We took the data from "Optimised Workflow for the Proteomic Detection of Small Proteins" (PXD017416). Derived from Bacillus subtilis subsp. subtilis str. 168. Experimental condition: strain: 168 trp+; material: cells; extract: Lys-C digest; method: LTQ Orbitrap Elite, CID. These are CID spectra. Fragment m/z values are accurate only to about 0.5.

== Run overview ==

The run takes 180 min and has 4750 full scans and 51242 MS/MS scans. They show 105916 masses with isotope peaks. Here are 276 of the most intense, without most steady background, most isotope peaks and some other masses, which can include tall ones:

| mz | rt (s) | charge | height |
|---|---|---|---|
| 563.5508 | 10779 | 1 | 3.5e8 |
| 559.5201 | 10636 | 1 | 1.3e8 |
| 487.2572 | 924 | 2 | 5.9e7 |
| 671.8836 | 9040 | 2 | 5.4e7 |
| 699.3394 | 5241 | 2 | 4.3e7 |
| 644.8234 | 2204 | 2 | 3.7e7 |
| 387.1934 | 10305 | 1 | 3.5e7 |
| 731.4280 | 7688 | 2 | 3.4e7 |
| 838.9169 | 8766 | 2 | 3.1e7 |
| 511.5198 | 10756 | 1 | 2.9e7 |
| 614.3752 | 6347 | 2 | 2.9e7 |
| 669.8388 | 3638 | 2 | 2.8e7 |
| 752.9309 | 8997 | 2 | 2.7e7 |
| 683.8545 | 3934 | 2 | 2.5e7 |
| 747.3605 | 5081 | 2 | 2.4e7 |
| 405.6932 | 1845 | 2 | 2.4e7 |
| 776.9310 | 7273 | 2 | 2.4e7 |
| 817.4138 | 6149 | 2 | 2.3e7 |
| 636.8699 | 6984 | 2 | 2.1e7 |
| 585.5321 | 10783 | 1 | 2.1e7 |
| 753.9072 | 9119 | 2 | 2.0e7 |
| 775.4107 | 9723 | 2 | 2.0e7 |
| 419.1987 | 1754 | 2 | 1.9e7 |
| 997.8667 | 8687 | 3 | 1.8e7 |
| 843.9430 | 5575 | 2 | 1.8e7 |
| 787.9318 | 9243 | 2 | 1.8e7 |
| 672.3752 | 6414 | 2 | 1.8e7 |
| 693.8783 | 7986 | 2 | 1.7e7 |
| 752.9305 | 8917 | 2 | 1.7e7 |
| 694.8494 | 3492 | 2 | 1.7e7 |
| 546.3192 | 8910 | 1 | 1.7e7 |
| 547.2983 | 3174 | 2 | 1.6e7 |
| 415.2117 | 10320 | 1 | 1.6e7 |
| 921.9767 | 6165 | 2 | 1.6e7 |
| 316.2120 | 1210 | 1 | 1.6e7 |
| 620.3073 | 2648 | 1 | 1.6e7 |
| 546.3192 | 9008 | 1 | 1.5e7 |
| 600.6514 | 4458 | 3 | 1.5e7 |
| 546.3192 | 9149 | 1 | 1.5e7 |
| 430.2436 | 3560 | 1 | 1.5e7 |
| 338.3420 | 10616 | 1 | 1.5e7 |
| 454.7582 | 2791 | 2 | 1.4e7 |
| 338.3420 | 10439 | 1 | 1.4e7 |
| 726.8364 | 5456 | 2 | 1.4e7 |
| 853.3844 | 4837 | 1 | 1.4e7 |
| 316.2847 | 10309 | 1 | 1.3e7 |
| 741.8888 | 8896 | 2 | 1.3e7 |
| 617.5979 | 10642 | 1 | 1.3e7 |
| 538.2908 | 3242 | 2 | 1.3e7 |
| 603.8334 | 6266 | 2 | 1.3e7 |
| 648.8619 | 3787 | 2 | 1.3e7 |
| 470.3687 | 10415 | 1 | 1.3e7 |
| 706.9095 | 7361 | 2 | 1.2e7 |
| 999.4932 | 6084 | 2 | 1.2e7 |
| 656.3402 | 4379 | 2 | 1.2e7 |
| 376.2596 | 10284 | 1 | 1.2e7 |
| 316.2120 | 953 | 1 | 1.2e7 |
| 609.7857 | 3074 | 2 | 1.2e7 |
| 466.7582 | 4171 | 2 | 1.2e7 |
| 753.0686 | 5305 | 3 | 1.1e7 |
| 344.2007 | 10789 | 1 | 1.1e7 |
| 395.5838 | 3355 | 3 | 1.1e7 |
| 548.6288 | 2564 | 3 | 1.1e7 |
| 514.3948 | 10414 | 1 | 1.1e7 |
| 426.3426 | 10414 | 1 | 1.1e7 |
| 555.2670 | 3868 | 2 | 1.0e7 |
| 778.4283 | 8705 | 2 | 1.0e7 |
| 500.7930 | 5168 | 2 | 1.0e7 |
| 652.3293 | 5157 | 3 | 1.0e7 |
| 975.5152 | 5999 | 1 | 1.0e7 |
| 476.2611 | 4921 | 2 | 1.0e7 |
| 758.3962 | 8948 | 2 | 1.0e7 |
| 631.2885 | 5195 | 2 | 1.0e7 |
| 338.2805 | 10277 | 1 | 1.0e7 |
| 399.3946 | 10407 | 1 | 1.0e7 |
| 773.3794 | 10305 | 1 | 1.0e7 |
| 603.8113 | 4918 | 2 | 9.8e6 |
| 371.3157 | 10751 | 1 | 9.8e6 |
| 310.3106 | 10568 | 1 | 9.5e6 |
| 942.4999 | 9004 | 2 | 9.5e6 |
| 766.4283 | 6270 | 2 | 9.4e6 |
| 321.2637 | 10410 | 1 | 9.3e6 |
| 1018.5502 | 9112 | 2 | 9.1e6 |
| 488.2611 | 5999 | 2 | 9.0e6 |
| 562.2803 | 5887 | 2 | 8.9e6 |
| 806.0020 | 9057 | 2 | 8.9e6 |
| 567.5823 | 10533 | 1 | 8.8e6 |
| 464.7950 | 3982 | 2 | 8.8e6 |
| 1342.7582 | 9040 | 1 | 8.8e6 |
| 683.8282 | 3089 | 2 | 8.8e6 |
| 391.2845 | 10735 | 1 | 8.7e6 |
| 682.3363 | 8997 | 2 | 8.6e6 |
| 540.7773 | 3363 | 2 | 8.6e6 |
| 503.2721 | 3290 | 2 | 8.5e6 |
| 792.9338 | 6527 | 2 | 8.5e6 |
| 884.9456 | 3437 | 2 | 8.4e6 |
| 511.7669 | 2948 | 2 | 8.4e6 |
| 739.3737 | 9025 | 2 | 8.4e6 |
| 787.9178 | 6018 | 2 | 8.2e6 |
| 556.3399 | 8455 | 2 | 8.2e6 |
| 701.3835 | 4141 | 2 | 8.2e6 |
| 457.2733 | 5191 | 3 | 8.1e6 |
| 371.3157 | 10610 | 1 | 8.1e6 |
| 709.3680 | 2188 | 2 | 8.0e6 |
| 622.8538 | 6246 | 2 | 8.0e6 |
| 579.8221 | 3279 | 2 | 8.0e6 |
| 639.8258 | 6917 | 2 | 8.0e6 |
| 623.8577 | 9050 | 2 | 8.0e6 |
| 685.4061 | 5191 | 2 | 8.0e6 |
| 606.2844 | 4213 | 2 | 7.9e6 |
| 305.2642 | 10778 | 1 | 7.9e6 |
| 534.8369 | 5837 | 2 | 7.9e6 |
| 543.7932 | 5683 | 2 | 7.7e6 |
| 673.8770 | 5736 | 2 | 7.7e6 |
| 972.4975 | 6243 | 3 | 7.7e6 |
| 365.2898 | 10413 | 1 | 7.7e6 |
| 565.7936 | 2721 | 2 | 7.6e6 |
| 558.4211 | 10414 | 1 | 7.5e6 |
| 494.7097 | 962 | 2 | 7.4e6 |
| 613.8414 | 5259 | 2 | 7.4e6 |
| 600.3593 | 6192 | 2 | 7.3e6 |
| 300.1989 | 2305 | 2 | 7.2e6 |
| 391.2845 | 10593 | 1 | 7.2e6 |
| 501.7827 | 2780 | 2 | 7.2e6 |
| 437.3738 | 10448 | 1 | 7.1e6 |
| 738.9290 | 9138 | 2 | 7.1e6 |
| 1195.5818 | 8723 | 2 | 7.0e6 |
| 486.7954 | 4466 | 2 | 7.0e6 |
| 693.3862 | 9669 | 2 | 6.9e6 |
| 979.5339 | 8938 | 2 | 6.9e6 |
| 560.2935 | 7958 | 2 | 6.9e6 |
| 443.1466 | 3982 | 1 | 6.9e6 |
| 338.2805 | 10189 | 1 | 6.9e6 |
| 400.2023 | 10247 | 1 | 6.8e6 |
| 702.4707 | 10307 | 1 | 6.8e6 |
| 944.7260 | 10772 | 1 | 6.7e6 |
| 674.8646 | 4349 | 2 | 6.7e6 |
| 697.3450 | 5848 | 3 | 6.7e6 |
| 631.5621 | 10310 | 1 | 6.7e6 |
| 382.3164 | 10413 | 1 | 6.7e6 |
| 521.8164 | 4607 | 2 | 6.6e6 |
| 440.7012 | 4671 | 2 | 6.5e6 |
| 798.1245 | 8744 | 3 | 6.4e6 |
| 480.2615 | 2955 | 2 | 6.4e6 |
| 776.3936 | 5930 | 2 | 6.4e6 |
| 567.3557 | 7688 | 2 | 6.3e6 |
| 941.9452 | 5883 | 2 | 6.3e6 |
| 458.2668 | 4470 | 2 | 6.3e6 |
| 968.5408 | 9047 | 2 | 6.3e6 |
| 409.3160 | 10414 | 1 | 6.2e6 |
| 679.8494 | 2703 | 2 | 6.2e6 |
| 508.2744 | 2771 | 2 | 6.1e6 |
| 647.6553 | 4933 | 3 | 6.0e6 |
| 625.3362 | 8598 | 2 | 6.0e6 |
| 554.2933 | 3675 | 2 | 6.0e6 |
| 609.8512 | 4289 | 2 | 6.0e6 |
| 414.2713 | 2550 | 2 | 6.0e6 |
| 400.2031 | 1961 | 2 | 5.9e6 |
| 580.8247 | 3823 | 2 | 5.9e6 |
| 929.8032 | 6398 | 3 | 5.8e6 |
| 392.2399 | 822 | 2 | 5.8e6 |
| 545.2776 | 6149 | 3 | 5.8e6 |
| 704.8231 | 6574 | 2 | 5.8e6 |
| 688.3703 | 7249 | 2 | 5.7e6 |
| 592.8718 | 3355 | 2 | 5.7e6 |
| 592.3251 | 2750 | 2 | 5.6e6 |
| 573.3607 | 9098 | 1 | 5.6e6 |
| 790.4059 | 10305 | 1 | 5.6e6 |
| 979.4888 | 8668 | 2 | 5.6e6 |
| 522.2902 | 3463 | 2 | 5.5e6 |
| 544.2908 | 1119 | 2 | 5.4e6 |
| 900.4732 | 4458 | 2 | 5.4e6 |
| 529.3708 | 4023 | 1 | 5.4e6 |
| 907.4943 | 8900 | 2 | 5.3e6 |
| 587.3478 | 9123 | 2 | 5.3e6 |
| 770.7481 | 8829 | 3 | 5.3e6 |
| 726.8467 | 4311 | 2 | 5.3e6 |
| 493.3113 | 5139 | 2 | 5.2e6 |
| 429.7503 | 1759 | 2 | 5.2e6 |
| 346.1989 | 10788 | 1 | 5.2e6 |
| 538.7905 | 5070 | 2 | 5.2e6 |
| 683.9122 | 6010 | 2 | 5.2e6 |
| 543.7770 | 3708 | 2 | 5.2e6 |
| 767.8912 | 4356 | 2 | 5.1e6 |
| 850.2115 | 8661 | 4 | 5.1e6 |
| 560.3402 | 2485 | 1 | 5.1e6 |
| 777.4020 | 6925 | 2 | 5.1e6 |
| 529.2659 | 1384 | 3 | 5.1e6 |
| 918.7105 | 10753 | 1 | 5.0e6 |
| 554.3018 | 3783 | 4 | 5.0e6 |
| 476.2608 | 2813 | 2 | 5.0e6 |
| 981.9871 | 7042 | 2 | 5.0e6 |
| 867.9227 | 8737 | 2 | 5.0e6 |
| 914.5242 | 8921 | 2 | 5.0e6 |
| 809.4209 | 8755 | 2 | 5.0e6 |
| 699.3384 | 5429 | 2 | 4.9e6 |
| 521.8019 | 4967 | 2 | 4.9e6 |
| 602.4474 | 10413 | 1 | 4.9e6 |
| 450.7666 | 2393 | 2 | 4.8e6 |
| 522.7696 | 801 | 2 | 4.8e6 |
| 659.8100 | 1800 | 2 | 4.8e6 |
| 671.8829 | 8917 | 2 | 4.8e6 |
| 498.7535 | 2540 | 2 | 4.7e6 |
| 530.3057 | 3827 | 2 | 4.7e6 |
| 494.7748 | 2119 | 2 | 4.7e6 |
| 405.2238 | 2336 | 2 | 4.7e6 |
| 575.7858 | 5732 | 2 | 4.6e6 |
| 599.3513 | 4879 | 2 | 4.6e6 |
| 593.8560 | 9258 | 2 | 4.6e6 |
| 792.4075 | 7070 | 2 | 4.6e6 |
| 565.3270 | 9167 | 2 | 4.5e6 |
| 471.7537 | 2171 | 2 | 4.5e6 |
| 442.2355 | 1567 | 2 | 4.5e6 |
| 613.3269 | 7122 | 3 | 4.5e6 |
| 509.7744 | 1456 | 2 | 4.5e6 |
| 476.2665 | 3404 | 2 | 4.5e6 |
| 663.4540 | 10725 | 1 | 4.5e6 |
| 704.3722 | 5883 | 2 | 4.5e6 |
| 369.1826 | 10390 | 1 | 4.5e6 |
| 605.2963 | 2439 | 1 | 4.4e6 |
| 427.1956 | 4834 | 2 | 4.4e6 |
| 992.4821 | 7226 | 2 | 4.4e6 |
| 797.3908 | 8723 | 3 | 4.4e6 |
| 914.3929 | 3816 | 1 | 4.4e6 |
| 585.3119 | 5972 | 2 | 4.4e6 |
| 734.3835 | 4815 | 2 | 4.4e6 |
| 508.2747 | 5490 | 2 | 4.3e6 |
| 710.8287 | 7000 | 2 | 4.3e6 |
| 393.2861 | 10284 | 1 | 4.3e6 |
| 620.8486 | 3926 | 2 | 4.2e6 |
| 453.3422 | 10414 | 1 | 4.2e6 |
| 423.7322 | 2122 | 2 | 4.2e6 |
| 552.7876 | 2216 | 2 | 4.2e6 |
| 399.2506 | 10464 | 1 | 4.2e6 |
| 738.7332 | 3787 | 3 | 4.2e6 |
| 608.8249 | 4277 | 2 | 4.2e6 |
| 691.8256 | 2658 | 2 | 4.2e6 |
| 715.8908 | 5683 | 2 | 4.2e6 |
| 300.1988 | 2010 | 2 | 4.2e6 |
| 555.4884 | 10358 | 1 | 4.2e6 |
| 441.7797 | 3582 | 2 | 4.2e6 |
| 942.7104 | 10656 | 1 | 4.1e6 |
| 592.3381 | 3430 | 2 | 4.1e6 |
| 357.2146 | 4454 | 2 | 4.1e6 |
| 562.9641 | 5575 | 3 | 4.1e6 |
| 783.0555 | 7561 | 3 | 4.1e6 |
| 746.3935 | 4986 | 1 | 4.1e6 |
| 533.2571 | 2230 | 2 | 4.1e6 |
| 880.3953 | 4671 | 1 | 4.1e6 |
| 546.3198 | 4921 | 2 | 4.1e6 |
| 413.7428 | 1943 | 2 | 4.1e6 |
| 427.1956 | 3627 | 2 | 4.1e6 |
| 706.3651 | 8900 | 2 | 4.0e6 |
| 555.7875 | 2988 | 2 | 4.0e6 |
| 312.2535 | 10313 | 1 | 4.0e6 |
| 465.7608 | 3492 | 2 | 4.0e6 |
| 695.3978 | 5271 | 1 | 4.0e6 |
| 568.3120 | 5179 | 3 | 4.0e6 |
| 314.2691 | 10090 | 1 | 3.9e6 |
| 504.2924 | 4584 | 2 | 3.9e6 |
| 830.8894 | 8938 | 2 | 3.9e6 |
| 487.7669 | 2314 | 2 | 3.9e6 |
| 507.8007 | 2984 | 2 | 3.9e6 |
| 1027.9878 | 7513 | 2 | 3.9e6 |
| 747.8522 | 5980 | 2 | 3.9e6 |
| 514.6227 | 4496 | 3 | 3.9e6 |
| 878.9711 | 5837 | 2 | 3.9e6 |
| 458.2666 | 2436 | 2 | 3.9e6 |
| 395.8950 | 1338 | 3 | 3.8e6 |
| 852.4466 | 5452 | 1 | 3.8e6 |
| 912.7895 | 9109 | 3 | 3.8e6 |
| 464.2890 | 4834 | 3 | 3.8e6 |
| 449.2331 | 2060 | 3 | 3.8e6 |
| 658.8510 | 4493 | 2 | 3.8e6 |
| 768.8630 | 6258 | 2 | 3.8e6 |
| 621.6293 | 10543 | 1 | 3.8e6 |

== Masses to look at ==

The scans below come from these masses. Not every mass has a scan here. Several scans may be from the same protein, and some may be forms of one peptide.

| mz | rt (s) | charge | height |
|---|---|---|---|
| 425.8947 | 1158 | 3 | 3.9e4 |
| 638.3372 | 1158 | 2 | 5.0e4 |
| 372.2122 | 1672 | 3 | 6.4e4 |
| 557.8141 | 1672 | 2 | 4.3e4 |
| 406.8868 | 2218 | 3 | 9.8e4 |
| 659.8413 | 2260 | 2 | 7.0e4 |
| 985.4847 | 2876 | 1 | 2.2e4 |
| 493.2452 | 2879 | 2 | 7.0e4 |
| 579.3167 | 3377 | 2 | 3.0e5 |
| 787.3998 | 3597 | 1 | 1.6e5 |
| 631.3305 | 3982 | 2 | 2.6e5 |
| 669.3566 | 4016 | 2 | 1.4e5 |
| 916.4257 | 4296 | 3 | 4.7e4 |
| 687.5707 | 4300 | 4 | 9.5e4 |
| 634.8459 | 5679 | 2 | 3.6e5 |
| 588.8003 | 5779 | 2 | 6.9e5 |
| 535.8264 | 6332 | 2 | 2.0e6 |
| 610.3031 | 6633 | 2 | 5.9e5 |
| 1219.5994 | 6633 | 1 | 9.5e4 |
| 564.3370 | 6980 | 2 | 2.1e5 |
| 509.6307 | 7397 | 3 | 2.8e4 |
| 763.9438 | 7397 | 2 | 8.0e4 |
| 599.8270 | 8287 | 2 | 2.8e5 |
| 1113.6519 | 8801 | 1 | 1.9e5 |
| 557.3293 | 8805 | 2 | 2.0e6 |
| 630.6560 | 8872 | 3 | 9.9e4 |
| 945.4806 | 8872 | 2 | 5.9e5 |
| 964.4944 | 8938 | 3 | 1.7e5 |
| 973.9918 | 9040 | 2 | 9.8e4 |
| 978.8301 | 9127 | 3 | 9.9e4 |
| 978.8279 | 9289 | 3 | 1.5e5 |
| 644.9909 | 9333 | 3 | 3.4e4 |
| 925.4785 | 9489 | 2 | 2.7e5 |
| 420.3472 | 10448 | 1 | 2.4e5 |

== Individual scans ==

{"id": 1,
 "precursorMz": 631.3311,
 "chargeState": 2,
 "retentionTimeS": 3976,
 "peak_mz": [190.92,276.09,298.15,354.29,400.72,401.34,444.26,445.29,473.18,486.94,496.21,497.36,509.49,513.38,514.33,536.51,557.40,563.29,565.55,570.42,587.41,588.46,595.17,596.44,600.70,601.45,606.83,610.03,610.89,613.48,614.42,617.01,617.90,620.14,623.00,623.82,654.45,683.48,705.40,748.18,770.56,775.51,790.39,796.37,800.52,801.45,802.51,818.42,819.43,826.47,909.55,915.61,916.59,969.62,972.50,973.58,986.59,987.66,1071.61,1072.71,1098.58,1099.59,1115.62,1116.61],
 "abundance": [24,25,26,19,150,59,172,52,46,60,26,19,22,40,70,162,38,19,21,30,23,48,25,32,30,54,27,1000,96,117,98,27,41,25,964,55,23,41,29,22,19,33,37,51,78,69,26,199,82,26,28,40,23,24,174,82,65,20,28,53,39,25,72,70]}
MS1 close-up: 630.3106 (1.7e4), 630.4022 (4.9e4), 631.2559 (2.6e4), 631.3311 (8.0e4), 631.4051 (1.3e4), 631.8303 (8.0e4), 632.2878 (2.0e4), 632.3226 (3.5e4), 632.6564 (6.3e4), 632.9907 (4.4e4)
Match: (+43.01)-FVGDSRIPAEK [0.90]
From: Menaquinol:cytochrome c reductase cytochrome c subunit (qcrC, P46913)
Ion assignments:
ion	m/z
b7	818.42
y9	972.50
y4 or b4-H2O	444.26
y10++	536.51
y7++	400.72
b7 13C	819.43
y9 13C	973.58
b10	1115.62
b9	986.59
b10-NH3	1098.58
y5	557.40
b6	705.40
y10	1071.61
b10-NH3 13C	1099.59
y2	276.09
b9 13C	987.66

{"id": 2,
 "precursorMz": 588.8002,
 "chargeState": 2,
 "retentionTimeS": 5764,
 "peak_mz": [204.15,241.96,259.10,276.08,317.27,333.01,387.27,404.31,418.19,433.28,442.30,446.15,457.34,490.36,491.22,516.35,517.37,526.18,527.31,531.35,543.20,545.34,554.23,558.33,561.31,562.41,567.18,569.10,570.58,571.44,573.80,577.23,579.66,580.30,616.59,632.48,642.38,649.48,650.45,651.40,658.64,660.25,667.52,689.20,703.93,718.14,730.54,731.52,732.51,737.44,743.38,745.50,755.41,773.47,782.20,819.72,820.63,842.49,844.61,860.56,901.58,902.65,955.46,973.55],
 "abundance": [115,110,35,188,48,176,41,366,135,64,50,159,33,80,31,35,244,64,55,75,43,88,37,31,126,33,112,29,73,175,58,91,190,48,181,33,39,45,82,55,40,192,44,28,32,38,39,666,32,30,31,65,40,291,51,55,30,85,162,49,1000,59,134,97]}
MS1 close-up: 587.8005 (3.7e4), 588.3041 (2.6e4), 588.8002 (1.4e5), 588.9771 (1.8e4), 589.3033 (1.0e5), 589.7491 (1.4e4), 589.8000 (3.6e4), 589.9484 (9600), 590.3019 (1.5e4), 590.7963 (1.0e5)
Match: DC(+57.02)GLDVISIGK [0.99]
From: Phosphopentomutase (drm, P46353)
Ion assignments:
ion	m/z
y9	901.58
y7	731.52
y4	404.31
b7	773.47
y5	517.37
b6	660.25
prec-H2O++	579.66
b2	276.08
y6	616.59
b3	333.01
y8	844.61
b4	446.15
a4	418.19
b9-H2O	955.46
b5	561.31
y2	204.15
b9	973.55
b8-H2O	842.49
y10++	531.35
y9 13C	902.65
b8	860.56
y3	317.27
b5-H2O	543.20
y4-NH3	387.27
b7-H2O	755.41
b6-H2O	642.38
b5 13C	562.41
y7 13C	732.51

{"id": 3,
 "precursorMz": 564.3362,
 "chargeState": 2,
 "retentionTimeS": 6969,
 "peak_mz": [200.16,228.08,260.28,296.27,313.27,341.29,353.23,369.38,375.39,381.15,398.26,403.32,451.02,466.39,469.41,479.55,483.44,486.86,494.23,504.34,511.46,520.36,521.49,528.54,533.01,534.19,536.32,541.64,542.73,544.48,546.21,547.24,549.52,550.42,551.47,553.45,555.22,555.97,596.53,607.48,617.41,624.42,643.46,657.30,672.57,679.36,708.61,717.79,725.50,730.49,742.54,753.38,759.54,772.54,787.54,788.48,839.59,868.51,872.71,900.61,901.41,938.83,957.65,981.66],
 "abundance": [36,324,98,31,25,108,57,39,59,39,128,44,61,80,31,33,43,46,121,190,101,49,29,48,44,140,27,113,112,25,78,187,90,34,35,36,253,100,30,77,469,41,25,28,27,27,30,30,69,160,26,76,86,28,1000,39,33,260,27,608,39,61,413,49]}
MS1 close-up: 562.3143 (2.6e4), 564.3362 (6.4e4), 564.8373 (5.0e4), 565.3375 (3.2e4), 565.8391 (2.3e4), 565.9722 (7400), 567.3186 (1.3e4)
Match: (+57.02)-LGLGLIEDIK [0.75]
From: Phosphopentomutase (drm, P46353), if the peptide is right
Ion assignments:
ion	m/z
y7	787.54
y8	900.61
y5	617.41
y9	957.65
b2	228.08
b8	868.51
prec-H2O++	555.22
y4	504.34
y6	730.49
b4	398.26
b3	341.29
b5	511.46
y2	260.28
a7	725.50
y3	375.39
b9	981.66
a5	483.44
b6	624.42
y7 13C	788.48
a2	200.16
a3	313.27

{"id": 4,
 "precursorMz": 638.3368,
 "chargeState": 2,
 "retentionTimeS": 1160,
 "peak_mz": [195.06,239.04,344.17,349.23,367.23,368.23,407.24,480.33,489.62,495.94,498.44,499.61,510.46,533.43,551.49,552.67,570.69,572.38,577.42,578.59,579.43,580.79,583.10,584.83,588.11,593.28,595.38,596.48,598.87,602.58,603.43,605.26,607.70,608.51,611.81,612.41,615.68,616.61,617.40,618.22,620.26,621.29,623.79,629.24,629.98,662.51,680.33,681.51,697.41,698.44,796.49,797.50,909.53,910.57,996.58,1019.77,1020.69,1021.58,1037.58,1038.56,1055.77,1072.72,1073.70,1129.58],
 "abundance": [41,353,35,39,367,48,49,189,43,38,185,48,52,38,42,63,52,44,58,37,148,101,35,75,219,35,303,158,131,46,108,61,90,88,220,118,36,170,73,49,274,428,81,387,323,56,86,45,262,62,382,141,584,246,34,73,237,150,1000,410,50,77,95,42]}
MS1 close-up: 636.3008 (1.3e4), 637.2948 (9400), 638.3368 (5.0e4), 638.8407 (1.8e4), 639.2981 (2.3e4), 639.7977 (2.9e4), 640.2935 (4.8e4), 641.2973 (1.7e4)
Match: THQIVTTQYGK [0.99]
From: Para-nitrobenzyl esterase (pnbA, P37967)
Ion assignments:
ion	m/z
y9	1037.58
y8	909.53
y9 13C	1038.56
prec-H2O++	629.24
y7	796.49
y3 or b3	367.23
b2	239.04
y6	697.41
y8 13C	910.57
y9-NH3	1020.69
y10++	588.11
b4	480.33
y9-NH3 13C	1021.58
b5	579.43
y7 13C	797.50
b6	680.33
b9	1072.72
y6 13C	698.44
b6-H2O	662.51
b6 13C	681.51
b10	1129.58

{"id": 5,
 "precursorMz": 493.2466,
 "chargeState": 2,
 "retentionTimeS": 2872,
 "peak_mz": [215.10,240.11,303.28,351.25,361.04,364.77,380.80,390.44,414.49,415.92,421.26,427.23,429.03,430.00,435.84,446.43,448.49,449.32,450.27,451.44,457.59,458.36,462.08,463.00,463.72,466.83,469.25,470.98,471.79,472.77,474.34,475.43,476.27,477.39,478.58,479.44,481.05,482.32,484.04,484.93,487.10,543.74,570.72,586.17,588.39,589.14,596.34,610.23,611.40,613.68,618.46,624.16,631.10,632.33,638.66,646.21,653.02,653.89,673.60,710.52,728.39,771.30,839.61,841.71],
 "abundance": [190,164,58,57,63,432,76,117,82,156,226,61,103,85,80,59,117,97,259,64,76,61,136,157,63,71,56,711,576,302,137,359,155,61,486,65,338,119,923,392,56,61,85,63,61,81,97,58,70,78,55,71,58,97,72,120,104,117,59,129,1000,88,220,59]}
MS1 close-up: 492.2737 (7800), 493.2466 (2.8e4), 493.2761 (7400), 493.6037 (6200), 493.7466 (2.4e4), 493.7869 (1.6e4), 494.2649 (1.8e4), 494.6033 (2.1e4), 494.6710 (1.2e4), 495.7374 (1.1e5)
Match: (+43.01)-TLPEEPEK [0.90]
From: Para-nitrobenzyl esterase (pnbA, P37967)
Ion assignments:
ion	m/z
y6	728.39
y6++	364.77
y7++	421.26
b7	839.61
b2-H2O	240.11
b6	710.52

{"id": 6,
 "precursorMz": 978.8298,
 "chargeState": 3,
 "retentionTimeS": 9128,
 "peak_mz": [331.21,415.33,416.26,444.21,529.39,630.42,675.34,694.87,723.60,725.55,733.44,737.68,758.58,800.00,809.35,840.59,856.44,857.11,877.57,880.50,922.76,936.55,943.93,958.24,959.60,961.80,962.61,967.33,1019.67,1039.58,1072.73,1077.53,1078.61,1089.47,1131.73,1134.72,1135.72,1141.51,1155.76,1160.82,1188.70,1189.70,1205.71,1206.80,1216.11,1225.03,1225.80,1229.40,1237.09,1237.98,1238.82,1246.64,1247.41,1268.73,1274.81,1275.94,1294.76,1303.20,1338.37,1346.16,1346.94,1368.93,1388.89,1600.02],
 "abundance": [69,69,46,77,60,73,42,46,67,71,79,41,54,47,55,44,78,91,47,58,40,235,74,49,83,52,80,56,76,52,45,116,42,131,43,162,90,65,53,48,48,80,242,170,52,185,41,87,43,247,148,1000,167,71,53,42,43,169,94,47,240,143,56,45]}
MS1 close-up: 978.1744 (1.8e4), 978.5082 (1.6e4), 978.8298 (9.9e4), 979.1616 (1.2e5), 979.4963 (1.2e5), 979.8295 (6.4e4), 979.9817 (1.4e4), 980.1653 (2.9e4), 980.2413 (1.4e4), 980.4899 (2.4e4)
Match: AQMLPLADTFADIGATIADNFQTNK(+43.01)PK [0.90]
From: Phosphopentomutase (drm, P46353)
Ion assignments:
ion	m/z
y10	1205.71
y10 13C	1206.80
y9	1134.72
b21++	1089.47
y9 13C	1135.72
b4	444.21
y8	1019.67
y5	630.42
b7	725.55
y3	415.33
b3	331.21
y4	529.39
b12	1274.81
b16-H2O++	800.00
b8	840.59
b12 13C	1275.94

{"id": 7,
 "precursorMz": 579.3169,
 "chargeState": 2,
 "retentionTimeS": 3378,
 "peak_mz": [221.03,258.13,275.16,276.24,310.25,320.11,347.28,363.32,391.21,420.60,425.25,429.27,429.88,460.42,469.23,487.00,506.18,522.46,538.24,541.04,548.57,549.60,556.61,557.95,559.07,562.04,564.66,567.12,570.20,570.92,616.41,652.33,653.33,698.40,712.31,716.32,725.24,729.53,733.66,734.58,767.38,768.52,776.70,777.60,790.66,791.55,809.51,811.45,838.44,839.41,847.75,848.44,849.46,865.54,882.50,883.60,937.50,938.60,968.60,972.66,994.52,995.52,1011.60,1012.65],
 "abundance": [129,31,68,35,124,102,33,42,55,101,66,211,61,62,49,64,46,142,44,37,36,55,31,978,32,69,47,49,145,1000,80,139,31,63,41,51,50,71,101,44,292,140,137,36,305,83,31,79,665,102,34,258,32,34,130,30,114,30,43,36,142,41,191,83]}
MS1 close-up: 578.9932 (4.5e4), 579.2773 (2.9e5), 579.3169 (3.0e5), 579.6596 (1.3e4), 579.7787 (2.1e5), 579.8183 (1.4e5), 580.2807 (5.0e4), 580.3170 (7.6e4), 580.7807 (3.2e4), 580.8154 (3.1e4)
Match: (+43.01)-AADQLRIAEK [0.90]
From: Para-nitrobenzyl esterase (pnbA, P37967)
Ion assignments:
ion	m/z
b4	429.27
b9	1011.60
prec-H2O++	570.20
y9++	522.46
b9-NH3	994.52
b8	882.50
b9 13C	1012.65
y5	616.41
b7	811.45
y6	729.53
b6	698.40
y4	460.42
b9-NH3 13C	995.52
y8	972.66
b8-NH3	865.54
y3	347.28
y2-H2O	258.13
b8 13C	883.60

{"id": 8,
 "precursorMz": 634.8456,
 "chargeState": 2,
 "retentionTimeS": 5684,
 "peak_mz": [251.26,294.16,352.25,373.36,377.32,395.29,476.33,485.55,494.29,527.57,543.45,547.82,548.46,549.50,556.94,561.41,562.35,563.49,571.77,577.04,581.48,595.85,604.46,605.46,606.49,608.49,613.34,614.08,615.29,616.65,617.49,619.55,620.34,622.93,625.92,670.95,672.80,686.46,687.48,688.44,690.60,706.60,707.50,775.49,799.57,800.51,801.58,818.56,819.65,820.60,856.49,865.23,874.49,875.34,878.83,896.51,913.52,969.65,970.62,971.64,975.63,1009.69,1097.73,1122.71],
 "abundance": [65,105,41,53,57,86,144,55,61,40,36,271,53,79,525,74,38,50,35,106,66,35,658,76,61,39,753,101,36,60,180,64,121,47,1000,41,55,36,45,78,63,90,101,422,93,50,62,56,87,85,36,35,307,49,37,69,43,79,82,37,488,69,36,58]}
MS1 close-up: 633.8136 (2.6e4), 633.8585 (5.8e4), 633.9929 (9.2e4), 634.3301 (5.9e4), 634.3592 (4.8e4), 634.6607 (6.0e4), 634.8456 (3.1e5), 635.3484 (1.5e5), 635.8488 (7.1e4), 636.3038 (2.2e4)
Match: (+43.01)-LHTVSAEDLLK [0.85]
From: Para-nitrobenzyl esterase (pnbA, P37967)
Ion assignments:
ion	m/z
prec-H2O++	625.92
y10++	556.94
y9	975.63
y7	775.49
y8	874.49
y10-H2O++	547.82
y5	617.49
b4-H2O	476.33
b2	294.16
b3	395.29
y6	688.44
b8	896.51
b9	1009.69
b5	581.48
b4	494.29
b10	1122.71
b3-H2O	377.32
y3	373.36
y8 13C	875.34
y8-H2O	856.49

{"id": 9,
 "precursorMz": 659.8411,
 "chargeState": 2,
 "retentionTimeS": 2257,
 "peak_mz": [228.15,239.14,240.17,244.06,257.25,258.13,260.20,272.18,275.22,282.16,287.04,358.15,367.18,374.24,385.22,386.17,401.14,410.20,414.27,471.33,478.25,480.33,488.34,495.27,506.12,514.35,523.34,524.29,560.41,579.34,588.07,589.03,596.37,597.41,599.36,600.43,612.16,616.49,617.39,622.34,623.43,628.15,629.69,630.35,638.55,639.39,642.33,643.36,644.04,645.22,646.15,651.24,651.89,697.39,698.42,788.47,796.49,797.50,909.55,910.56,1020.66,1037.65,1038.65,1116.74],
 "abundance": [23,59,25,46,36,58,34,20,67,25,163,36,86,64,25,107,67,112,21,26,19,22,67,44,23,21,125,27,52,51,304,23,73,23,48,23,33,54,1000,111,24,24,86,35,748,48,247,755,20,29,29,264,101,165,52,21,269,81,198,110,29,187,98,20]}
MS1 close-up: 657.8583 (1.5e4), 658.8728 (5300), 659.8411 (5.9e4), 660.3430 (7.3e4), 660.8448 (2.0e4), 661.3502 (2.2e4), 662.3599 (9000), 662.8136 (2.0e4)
Against scan 4, this peptide measures about 43.01 Da heavier. Recurring here: scan 4's y6, y7, y8, y9 and y10++. Moved by the same mass: that scan's b2 to 282.16, b4 to 523.34, b5 to 622.34.
Match: (+43.01)-THQIVTTQYGK [0.85]
From: Para-nitrobenzyl esterase (pnbA, P37967)
Ion assignments:
ion	m/z
y10++	588.07
y7	796.49
y8	909.55
y9	1037.65
y6	697.39
b4	523.34
b3	410.20
b5	622.34
y8 13C	910.56
y9 13C	1038.65
y3	367.18
y7 13C	797.50
y5	596.37
y6 13C	698.42
y5-NH3	579.34
y9-NH3	1020.66
b4 13C	524.29
b2	282.16
b5 13C	623.43
y5 13C	597.41
y4-NH3	478.25

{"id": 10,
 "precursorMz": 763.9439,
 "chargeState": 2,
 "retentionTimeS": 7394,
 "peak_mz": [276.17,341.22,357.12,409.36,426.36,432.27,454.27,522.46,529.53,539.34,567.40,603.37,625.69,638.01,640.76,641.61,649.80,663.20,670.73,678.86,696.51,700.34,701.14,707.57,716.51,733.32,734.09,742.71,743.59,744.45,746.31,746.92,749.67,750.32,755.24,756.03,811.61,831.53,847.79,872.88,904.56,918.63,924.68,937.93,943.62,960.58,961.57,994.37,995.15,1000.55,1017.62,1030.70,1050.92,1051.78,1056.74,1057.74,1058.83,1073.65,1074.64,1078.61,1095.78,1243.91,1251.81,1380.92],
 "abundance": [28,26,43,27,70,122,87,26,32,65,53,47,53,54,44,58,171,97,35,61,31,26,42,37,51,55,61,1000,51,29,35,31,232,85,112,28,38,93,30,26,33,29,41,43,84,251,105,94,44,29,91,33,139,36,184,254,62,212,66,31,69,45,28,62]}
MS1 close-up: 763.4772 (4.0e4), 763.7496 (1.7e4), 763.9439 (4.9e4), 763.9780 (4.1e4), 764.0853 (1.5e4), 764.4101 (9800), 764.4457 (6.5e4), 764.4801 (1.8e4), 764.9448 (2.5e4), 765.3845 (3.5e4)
Match: LGLGLIEDIK(+43.01)GVEK [0.90]
From: Phosphopentomutase (drm, P46353)
Ion assignments:
ion	m/z
y8	960.58
y9	1073.65
y4	432.27
prec-H2O++	755.24
y8 13C	961.57
y7	831.53
b5	454.27
y8-NH3	943.62
a5	426.36
b10	1095.78
y9 13C	1074.64
b13	1380.92
b6	567.40
y6	716.51
y5	603.37
b9	924.68
b8	811.61
y13++	707.57
b10-NH3	1078.61
b7	696.51
b12	1251.81
y2	276.17
b4	341.22

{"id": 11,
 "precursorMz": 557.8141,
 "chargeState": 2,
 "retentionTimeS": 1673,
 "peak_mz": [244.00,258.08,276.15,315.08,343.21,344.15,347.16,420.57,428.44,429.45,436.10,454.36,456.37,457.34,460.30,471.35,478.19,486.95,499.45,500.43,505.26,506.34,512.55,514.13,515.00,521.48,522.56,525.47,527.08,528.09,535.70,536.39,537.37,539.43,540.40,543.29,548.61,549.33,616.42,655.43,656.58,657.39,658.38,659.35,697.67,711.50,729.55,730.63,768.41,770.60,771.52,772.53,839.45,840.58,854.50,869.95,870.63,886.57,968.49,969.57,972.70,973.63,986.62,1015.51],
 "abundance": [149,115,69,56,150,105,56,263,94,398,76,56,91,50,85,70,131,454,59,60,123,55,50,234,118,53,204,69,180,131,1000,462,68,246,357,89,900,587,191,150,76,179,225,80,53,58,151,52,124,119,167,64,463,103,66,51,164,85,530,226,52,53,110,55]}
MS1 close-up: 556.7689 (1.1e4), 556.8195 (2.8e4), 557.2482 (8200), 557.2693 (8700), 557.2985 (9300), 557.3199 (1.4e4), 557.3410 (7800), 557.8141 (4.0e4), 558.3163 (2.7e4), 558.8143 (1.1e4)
Against scan 7, the neutral mass is about 43.01 Da lighter. The peaks in common include scan 7's y3, y4, y5, y6, y8 and y9++. Moved by the same mass: that scan's b6 to 655.43, b7 to 768.41, b8 to 839.45, b9 to 968.49.
Match: AADQLRIAEK [0.99]
From: Para-nitrobenzyl esterase (pnbA, P37967)
Ion assignments:
ion	m/z
prec-H2O++	548.61
b9	968.49
b8	839.45
y8++	486.95
y7++	429.45
b9 13C	969.57
y9++	522.56
y5	616.42
y6	729.55
b6	655.43
b7	768.41
b3	258.08
y4	460.30
b6 13C	656.58
a5	471.35
y2	276.15
y6-H2O	711.50
y3	347.16
y6 13C	730.63
y8	972.70

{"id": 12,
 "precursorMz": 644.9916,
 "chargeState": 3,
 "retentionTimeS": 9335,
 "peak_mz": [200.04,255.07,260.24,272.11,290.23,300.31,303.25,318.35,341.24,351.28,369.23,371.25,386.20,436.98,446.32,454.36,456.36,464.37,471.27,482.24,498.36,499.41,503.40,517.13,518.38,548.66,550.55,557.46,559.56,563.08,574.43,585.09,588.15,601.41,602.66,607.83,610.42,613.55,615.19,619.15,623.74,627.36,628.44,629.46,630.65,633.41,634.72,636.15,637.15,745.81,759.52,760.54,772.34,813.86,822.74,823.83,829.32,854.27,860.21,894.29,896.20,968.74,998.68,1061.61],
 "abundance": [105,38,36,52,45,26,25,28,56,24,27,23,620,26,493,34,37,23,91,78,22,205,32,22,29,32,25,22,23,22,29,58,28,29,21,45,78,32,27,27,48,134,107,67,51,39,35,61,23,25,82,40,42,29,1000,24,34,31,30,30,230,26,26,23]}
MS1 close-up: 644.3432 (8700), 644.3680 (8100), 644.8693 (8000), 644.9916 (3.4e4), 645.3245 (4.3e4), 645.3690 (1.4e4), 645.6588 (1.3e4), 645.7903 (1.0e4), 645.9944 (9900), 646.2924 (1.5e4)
Match: (+43.01)-VFPEGFPDELLQELEK [0.30]
From: Phosphopentomutase (drm, P46353), if the peptide is right
Ion assignments:
ion	m/z
y14++	822.74
y15++	896.20
y6	759.52
b2-H2O	272.11
b2	290.23
y6 13C	760.54
y4	518.38
b3-H2O	369.23
b9	1061.61

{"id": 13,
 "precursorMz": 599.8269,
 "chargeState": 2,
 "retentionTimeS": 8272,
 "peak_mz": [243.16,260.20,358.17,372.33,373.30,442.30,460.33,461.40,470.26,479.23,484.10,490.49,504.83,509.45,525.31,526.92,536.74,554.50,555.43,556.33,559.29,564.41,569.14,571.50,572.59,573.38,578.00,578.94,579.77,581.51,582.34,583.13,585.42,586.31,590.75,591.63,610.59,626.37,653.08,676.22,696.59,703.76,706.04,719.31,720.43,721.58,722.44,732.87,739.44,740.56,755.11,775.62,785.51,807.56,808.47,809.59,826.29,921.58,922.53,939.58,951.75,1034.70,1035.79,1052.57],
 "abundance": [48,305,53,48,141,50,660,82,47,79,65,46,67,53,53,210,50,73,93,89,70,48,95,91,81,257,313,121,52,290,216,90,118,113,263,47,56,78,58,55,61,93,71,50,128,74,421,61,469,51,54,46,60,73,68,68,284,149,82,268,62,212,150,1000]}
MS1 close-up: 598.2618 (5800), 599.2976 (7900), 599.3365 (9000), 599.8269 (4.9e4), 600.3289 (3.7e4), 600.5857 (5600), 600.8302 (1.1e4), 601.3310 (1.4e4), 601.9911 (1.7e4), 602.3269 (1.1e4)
Match: YGK(+43.01)SFLSLLQ [0.50]; (+43.01)-YGKSFLSLLQ [0.35]
The doubt is over which residue is modified.
From: Phosphopentomutase (drm, P46353)
Ion assignments (first sequence):
ion	m/z
b9	1052.57
y4	460.33
b6	739.44
b6-NH3	722.44
y2	260.20
b8	939.58
prec-H2O++	590.75
y5	573.38
b9-H2O	1034.70
b9++	526.92
b9-H2O 13C	1035.79
b8-H2O	921.58
y3	373.30
y6	720.43
y5-H2O	555.43
y4 13C	461.40
b4	479.23
b5	626.37
y6 13C	721.58
y7	807.56
b6 13C	740.56
y4-H2O	442.30
y2-NH3	243.16

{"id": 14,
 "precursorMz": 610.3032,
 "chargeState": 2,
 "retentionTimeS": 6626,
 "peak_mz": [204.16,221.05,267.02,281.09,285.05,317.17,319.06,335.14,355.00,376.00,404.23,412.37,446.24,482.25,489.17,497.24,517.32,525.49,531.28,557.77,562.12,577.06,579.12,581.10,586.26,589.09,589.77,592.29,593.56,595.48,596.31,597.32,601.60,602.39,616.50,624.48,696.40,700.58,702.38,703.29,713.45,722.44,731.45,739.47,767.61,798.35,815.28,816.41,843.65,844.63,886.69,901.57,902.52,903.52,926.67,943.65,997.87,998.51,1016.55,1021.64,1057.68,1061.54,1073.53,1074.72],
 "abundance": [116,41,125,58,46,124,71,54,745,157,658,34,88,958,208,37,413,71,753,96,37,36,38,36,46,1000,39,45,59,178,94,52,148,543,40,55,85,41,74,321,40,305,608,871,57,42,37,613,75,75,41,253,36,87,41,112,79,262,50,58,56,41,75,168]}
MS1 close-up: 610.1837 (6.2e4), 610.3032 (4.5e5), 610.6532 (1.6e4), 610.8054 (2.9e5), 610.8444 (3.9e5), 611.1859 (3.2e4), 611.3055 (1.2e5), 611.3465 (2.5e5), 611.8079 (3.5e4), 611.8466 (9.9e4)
Against scan 2, the neutral mass is about 43.01 Da heavier. Shared peaks include that scan's y3, y4, y5, y6, y7, y8, y9 and y10++. Shifted by that mass: scan 2's b2 to 319.06, b3 to 376.00, b4 to 489.17, b6 to 703.29, b7 to 816.41.
Match: (+43.01)-DC(+57.02)GLDVISIGK [0.85]
From: Phosphopentomutase (drm, P46353)
Ion assignments:
ion	m/z
y10++	531.28
y4	404.23
b7	816.41
y7	731.45
y5	517.32
b6	703.29
b9-H2O	998.51
y9	901.57
b4	489.17
b3	376.00
prec-H2O++	601.60
y3	317.17
y2	204.16
b8	903.52
y8	844.63
b10	1073.53
b2	319.06
b9	1016.55
b5-H2O	586.26
b7-H2O	798.35
y10	1061.54
y7-H2O	713.45
y6	616.50
y9 13C	902.52

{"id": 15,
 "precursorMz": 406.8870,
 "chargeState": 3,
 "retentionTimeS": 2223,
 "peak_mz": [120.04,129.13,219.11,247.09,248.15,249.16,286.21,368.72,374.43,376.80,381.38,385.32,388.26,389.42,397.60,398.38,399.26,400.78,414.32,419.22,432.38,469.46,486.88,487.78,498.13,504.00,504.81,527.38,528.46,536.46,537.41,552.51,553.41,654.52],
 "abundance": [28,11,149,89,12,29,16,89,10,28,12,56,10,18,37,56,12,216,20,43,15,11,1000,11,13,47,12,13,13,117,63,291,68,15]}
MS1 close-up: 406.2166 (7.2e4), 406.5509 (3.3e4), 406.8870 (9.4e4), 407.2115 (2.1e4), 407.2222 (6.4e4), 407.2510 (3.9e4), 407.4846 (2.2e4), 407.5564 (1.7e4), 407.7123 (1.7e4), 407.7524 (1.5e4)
Match: FVGDSRIPAEK [0.90]
From: Menaquinol:cytochrome c reductase cytochrome c subunit (qcrC, P46913)
Ion assignments:
ion	m/z
y9++	486.88
y7++	400.78
a2	219.11
y10++	536.46
b2	247.09
b4	419.22

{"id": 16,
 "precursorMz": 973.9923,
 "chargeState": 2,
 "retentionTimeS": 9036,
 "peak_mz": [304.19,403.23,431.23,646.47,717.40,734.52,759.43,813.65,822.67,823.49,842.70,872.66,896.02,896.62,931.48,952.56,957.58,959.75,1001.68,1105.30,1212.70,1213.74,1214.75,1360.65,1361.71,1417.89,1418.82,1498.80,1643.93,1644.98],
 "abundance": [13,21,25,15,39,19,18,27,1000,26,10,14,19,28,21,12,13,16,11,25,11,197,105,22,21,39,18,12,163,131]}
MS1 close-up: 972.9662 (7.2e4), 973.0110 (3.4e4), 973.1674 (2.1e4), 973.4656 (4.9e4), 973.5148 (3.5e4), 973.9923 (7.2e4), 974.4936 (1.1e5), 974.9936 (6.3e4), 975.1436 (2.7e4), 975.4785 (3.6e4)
Match: (+57.02)-VFPEGFPDELLQELEK [0.80]
From: Phosphopentomutase (drm, P46353), if the peptide is right
Ion assignments:
ion	m/z
y14++	822.67
y10	1213.74
y14	1643.93
y14 13C	1644.98
y10 13C	1214.75
y12	1417.89
b6-NH3	717.40
y11	1360.65
y11 13C	1361.71
b6	734.52
y6	759.43
y12 13C	1418.82
y5	646.47
y7	872.66

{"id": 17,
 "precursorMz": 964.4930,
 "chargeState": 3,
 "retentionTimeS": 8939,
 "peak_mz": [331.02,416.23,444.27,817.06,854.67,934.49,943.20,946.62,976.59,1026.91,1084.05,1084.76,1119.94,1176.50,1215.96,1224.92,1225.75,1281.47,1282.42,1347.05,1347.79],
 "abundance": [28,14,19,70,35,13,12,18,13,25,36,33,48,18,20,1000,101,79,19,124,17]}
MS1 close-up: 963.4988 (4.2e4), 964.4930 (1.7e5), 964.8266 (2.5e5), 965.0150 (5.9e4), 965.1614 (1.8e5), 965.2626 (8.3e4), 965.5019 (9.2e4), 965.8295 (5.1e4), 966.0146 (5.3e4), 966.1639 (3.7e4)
Compared with scan 6, the neutral mass is about 43.01 Da lighter. Recurring here: scan 6's b3 and b4. Shifted by that mass: that scan's y8 to 976.59.
Match: AQMLPLADTFADIGATIADNFQTNKPK [0.90]
From: Phosphopentomutase (drm, P46353)
Ion assignments:
ion	m/z
y23++	1224.92
y25++	1347.05
y24++	1281.47
y23+++	817.06
y21++	1119.94
y20++	1084.05
y24+++	854.67
b3	331.02
y19++	1026.91
b4	444.27
y8	976.59

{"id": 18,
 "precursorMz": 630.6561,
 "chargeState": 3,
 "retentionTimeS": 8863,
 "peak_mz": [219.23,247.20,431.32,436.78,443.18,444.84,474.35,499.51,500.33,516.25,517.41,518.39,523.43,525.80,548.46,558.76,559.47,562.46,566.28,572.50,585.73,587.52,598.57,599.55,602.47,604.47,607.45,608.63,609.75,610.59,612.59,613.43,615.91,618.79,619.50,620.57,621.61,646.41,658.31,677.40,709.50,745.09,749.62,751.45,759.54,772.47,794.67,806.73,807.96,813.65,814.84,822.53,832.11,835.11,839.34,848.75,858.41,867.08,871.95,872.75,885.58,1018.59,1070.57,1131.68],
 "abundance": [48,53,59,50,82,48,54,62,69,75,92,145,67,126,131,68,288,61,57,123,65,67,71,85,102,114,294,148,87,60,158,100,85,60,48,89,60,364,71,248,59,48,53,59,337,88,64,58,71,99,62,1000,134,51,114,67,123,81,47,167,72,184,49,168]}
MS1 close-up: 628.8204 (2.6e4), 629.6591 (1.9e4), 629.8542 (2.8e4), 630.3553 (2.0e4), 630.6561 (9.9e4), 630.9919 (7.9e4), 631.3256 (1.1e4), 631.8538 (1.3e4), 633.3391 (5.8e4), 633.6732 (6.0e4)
Match: VFPEGFPDELLQELEK [0.99]
From: Phosphopentomutase (drm, P46353)
Ion assignments:
ion	m/z
y14++	822.53
y5	646.41
y6	759.54
y10++	607.45
b6	677.40
b9	1018.59
b10	1131.68
b15++ or y7	872.75
y4	518.39
y14-H2O++	813.65
b14++	807.96
y4-H2O	500.33
b13++	751.45
y12++	709.50
b10++	566.28
b2	247.20
a2	219.23

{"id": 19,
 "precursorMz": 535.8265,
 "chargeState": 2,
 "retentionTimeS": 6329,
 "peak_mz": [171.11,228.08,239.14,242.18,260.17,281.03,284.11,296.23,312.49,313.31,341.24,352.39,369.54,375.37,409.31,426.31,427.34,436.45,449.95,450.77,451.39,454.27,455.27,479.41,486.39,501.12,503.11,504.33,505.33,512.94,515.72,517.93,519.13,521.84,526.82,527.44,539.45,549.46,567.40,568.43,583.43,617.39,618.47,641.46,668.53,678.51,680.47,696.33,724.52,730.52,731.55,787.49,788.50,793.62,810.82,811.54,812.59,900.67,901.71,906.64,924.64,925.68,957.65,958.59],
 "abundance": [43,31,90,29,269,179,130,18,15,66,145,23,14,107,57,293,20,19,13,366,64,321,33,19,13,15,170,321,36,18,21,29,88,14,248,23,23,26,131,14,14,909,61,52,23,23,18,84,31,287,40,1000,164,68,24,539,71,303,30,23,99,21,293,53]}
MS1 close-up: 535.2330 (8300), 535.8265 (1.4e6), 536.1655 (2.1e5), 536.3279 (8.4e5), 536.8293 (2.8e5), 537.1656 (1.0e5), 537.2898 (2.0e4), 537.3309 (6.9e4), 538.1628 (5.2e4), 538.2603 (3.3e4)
Relative to scan 10, this peptide measures about 456.23 Da lighter. Recurring here: that scan's b4, b5, b6, b7, b8 and b9. Moved by the same mass: scan 10's y6 to 260.17 (y2 here), y7 to 375.37 (y3 here), y8 to 504.33 (y4 here), y9 to 617.39 (y5 here).
Match: LGLGLIEDIK [0.99]
From: Phosphopentomutase (drm, P46353)
Ion assignments:
ion	m/z
y7	787.49
y5	617.39
b8	811.54
y8++	450.77
b5	454.27
y4	504.33
y8	900.67
a5	426.31
y9	957.65
y6	730.52
y2	260.17
prec-H2O++	526.82
y7 13C	788.50
b4	341.24
b6	567.40
b3	284.11
y3	375.37
b9	924.64
b7	696.33
b8 13C	812.59
b8-H2O	793.62
a4	313.31
y5 13C	618.47
y9 13C	958.59
b2	171.11
y6 13C	731.55
y4 13C	505.33
b5 13C	455.27
y8 13C	901.71
y2-H2O	242.18
b6-H2O	549.46
b9-H2O	906.64
a7	668.53
a6	539.45
b7-H2O	678.51
b9 13C	925.68
b6 13C	568.43

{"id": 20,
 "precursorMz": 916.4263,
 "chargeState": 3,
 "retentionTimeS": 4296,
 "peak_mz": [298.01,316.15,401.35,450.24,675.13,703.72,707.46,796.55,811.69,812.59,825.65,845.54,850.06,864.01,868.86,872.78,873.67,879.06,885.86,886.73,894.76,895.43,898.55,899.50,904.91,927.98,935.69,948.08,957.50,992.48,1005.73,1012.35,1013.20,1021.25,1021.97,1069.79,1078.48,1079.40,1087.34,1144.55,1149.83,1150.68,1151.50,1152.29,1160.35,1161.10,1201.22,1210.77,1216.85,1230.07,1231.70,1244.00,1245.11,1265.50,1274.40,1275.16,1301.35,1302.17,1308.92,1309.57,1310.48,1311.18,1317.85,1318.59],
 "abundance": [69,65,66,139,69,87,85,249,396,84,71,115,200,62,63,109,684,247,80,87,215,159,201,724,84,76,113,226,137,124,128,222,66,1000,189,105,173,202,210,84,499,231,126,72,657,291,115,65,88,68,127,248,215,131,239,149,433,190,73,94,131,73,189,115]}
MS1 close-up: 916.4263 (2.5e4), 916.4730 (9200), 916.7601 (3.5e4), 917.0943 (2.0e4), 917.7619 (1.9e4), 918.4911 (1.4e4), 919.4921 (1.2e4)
Match: ISDIYDGEGITSSRRTVSNMDGMDK [0.99]
From: Phosphopentomutase (drm, P46353)
Ion assignments:
ion	m/z
y19++	1021.25
y16++	899.50
y21++	1160.35
b21++	1149.83
b24++	1301.35
y22+++	811.69
b23++	1244.00
y24+++	879.06
y23++	1274.40
y10-H2O	1079.40
y23+++	850.06
y24++	1317.85
y20++	1078.48
y4	450.24
y18++	992.48
y22++	1216.85
b6	707.46
y17++	927.98
b3-H2O	298.01
a4	401.35
b3	316.15

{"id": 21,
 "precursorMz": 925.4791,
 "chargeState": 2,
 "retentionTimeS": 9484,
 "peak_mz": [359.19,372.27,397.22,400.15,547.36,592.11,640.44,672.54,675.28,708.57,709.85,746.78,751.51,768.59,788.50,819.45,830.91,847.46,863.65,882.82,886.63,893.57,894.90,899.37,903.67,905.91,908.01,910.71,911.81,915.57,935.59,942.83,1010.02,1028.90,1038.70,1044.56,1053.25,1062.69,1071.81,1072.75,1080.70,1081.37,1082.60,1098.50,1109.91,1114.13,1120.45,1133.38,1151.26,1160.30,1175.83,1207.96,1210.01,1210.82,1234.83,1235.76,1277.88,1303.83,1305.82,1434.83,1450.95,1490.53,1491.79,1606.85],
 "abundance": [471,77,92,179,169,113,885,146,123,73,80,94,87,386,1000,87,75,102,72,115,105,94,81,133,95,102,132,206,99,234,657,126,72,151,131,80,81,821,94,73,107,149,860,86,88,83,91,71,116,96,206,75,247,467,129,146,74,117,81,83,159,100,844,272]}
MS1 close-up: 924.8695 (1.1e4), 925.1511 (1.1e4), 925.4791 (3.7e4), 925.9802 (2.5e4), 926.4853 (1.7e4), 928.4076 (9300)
Match: (+43.01)-ENIFQLFFQPALDPK [0.90]
From: Para-nitrobenzyl esterase (pnbA, P37967)
Ion assignments:
ion	m/z
b6	788.50
y6	640.44
b8	1082.60
b12	1491.79
y9	1062.69
b7	935.59
y3	359.19
b9	1210.82
y7	768.59
b13	1606.85
y8	915.57
y10	1175.83
b3	400.15
b4	547.36
y12	1450.95
b5	675.28
y11	1303.83
y7-NH3	751.51
y9-H2O	1044.56
a3	372.27

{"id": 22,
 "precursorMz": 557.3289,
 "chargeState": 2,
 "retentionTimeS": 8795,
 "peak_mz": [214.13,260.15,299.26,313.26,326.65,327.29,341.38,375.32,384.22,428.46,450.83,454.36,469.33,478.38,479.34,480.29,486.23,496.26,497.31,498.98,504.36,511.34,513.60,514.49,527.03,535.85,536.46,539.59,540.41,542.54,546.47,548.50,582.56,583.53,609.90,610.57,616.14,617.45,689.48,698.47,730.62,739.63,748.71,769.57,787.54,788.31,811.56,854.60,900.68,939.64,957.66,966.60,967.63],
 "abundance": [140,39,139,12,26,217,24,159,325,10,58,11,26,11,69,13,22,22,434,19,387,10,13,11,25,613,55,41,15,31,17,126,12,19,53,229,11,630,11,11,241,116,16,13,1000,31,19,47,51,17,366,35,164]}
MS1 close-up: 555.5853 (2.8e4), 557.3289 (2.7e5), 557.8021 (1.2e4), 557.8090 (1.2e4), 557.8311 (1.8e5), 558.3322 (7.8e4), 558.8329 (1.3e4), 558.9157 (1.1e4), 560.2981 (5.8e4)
Against scan 19, the neutral mass is about 43.00 Da heavier. Recurring here: scan 19's y3, y4, y5, y6, y7, y8, y8++ and y9. Shifted by that mass: that scan's b2 to 214.13, b3 to 327.29, b4 to 384.22, b5 to 497.31, b6 to 610.57.
Match: (+43.01)-LGLGLIEDIK [0.90]
From: Phosphopentomutase (drm, P46353)
Ion assignments:
ion	m/z
y7	787.54
y5	617.45
b5	497.31
y4	504.36
y9	957.66
b4	384.22
y6	730.62
b6	610.57
b3	327.29
b9	967.63
y3	375.32
b2	214.13
a3	299.26
prec-H2O++	548.50
b7	739.63
y8++	450.83
y8	900.68
b8	854.60
y2	260.15
a5	469.33
y4-H2O	486.23

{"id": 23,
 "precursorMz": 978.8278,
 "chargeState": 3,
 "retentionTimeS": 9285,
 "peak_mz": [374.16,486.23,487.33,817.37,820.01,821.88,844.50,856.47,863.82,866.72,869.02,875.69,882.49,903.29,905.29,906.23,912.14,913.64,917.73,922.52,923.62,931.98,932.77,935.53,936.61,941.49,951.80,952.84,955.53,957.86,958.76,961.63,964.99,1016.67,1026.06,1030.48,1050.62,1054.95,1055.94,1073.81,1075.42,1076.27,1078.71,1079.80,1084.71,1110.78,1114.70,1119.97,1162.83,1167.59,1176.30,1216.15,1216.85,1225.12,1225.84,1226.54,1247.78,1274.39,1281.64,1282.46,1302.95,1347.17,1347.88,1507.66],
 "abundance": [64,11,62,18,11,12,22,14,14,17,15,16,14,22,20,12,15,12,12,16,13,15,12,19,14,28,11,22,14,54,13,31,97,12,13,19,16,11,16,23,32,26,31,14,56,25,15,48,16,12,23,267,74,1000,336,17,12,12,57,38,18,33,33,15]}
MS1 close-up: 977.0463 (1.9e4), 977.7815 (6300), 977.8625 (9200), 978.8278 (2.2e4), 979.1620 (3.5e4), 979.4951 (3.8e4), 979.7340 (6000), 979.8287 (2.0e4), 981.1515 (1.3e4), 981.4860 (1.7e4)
Match: (+43.01)-AQMLPLADTFADIGATIADNFQTNKPK [0.35]
From: Phosphopentomutase (drm, P46353), if the peptide is right
Ion assignments:
ion	m/z
b23++ or y23++	1225.12
b3	374.16
b4	487.33
y21++	1119.97
y25++	1347.17
y22++	1176.30
y7-H2O	844.50

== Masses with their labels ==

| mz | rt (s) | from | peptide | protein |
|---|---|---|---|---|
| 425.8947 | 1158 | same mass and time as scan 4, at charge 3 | THQIVTTQYGK | pnbA |
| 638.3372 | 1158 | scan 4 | THQIVTTQYGK | pnbA |
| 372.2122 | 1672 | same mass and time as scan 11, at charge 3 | AADQLRIAEK | pnbA |
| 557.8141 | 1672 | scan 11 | AADQLRIAEK | pnbA |
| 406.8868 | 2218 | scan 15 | FVGDSRIPAEK | qcrC |
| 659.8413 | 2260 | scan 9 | (+43.01)-THQIVTTQYGK | pnbA |
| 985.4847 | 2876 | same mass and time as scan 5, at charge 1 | (+43.01)-TLPEEPEK | pnbA |
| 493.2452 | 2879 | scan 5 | (+43.01)-TLPEEPEK | pnbA |
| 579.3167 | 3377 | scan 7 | (+43.01)-AADQLRIAEK | pnbA |
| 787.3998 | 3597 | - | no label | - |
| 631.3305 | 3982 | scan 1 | (+43.01)-FVGDSRIPAEK | qcrC |
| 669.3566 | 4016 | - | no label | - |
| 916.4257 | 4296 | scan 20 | ISDIYDGEGITSSRRTVSNMDGMDK | drm |
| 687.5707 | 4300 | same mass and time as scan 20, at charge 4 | ISDIYDGEGITSSRRTVSNMDGMDK | drm |
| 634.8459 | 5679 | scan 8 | (+43.01)-LHTVSAEDLLK | pnbA |
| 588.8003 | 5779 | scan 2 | DC(+57.02)GLDVISIGK | drm |
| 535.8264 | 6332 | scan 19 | LGLGLIEDIK | drm |
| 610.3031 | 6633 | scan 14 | (+43.01)-DC(+57.02)GLDVISIGK | drm |
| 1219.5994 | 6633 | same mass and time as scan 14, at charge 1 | (+43.01)-DC(+57.02)GLDVISIGK | drm |
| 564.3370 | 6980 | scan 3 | (+57.02)-LGLGLIEDIK (uncertain) | drm, if the peptide is right |
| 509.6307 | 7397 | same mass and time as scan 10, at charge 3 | LGLGLIEDIK(+43.01)GVEK | drm |
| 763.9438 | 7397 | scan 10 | LGLGLIEDIK(+43.01)GVEK | drm |
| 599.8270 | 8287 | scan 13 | YGK(+43.01)SFLSLLQ (site uncertain) | drm |
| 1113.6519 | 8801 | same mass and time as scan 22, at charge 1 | (+43.01)-LGLGLIEDIK | drm |
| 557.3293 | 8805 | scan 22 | (+43.01)-LGLGLIEDIK | drm |
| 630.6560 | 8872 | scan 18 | VFPEGFPDELLQELEK | drm |
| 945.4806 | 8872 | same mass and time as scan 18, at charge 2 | VFPEGFPDELLQELEK | drm |
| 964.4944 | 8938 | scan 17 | AQMLPLADTFADIGATIADNFQTNKPK | drm |
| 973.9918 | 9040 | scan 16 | (+57.02)-VFPEGFPDELLQELEK (uncertain) | drm, if the peptide is right |
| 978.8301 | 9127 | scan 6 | AQMLPLADTFADIGATIADNFQTNK(+43.01)PK | drm |
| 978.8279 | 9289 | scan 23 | (+43.01)-AQMLPLADTFADIGATIADNFQTNKPK (only a guess) | drm, if the peptide is right |
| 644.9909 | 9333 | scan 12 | (+43.01)-VFPEGFPDELLQELEK (only a guess) | drm, if the peptide is right |
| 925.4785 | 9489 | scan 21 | (+43.01)-ENIFQLFFQPALDPK | pnbA |
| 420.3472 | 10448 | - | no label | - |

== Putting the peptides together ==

- Scans 2, 6, 10, 13, 14, 17, 18, 19, 20 and 22: 7 peptides of Phosphopentomutase (drm, P46353). These scans cover residues 54-67, 105-120, 232-267 and 358-394 of its 394 residues. Scans 3, 12, 16 and 23 may belong here too.
- Scans 4, 5, 7, 8, 9, 11 and 21: 5 peptides of Para-nitrobenzyl esterase (pnbA, P37967). These scans cover residues 2-12 and 247-290 of its 489 residues.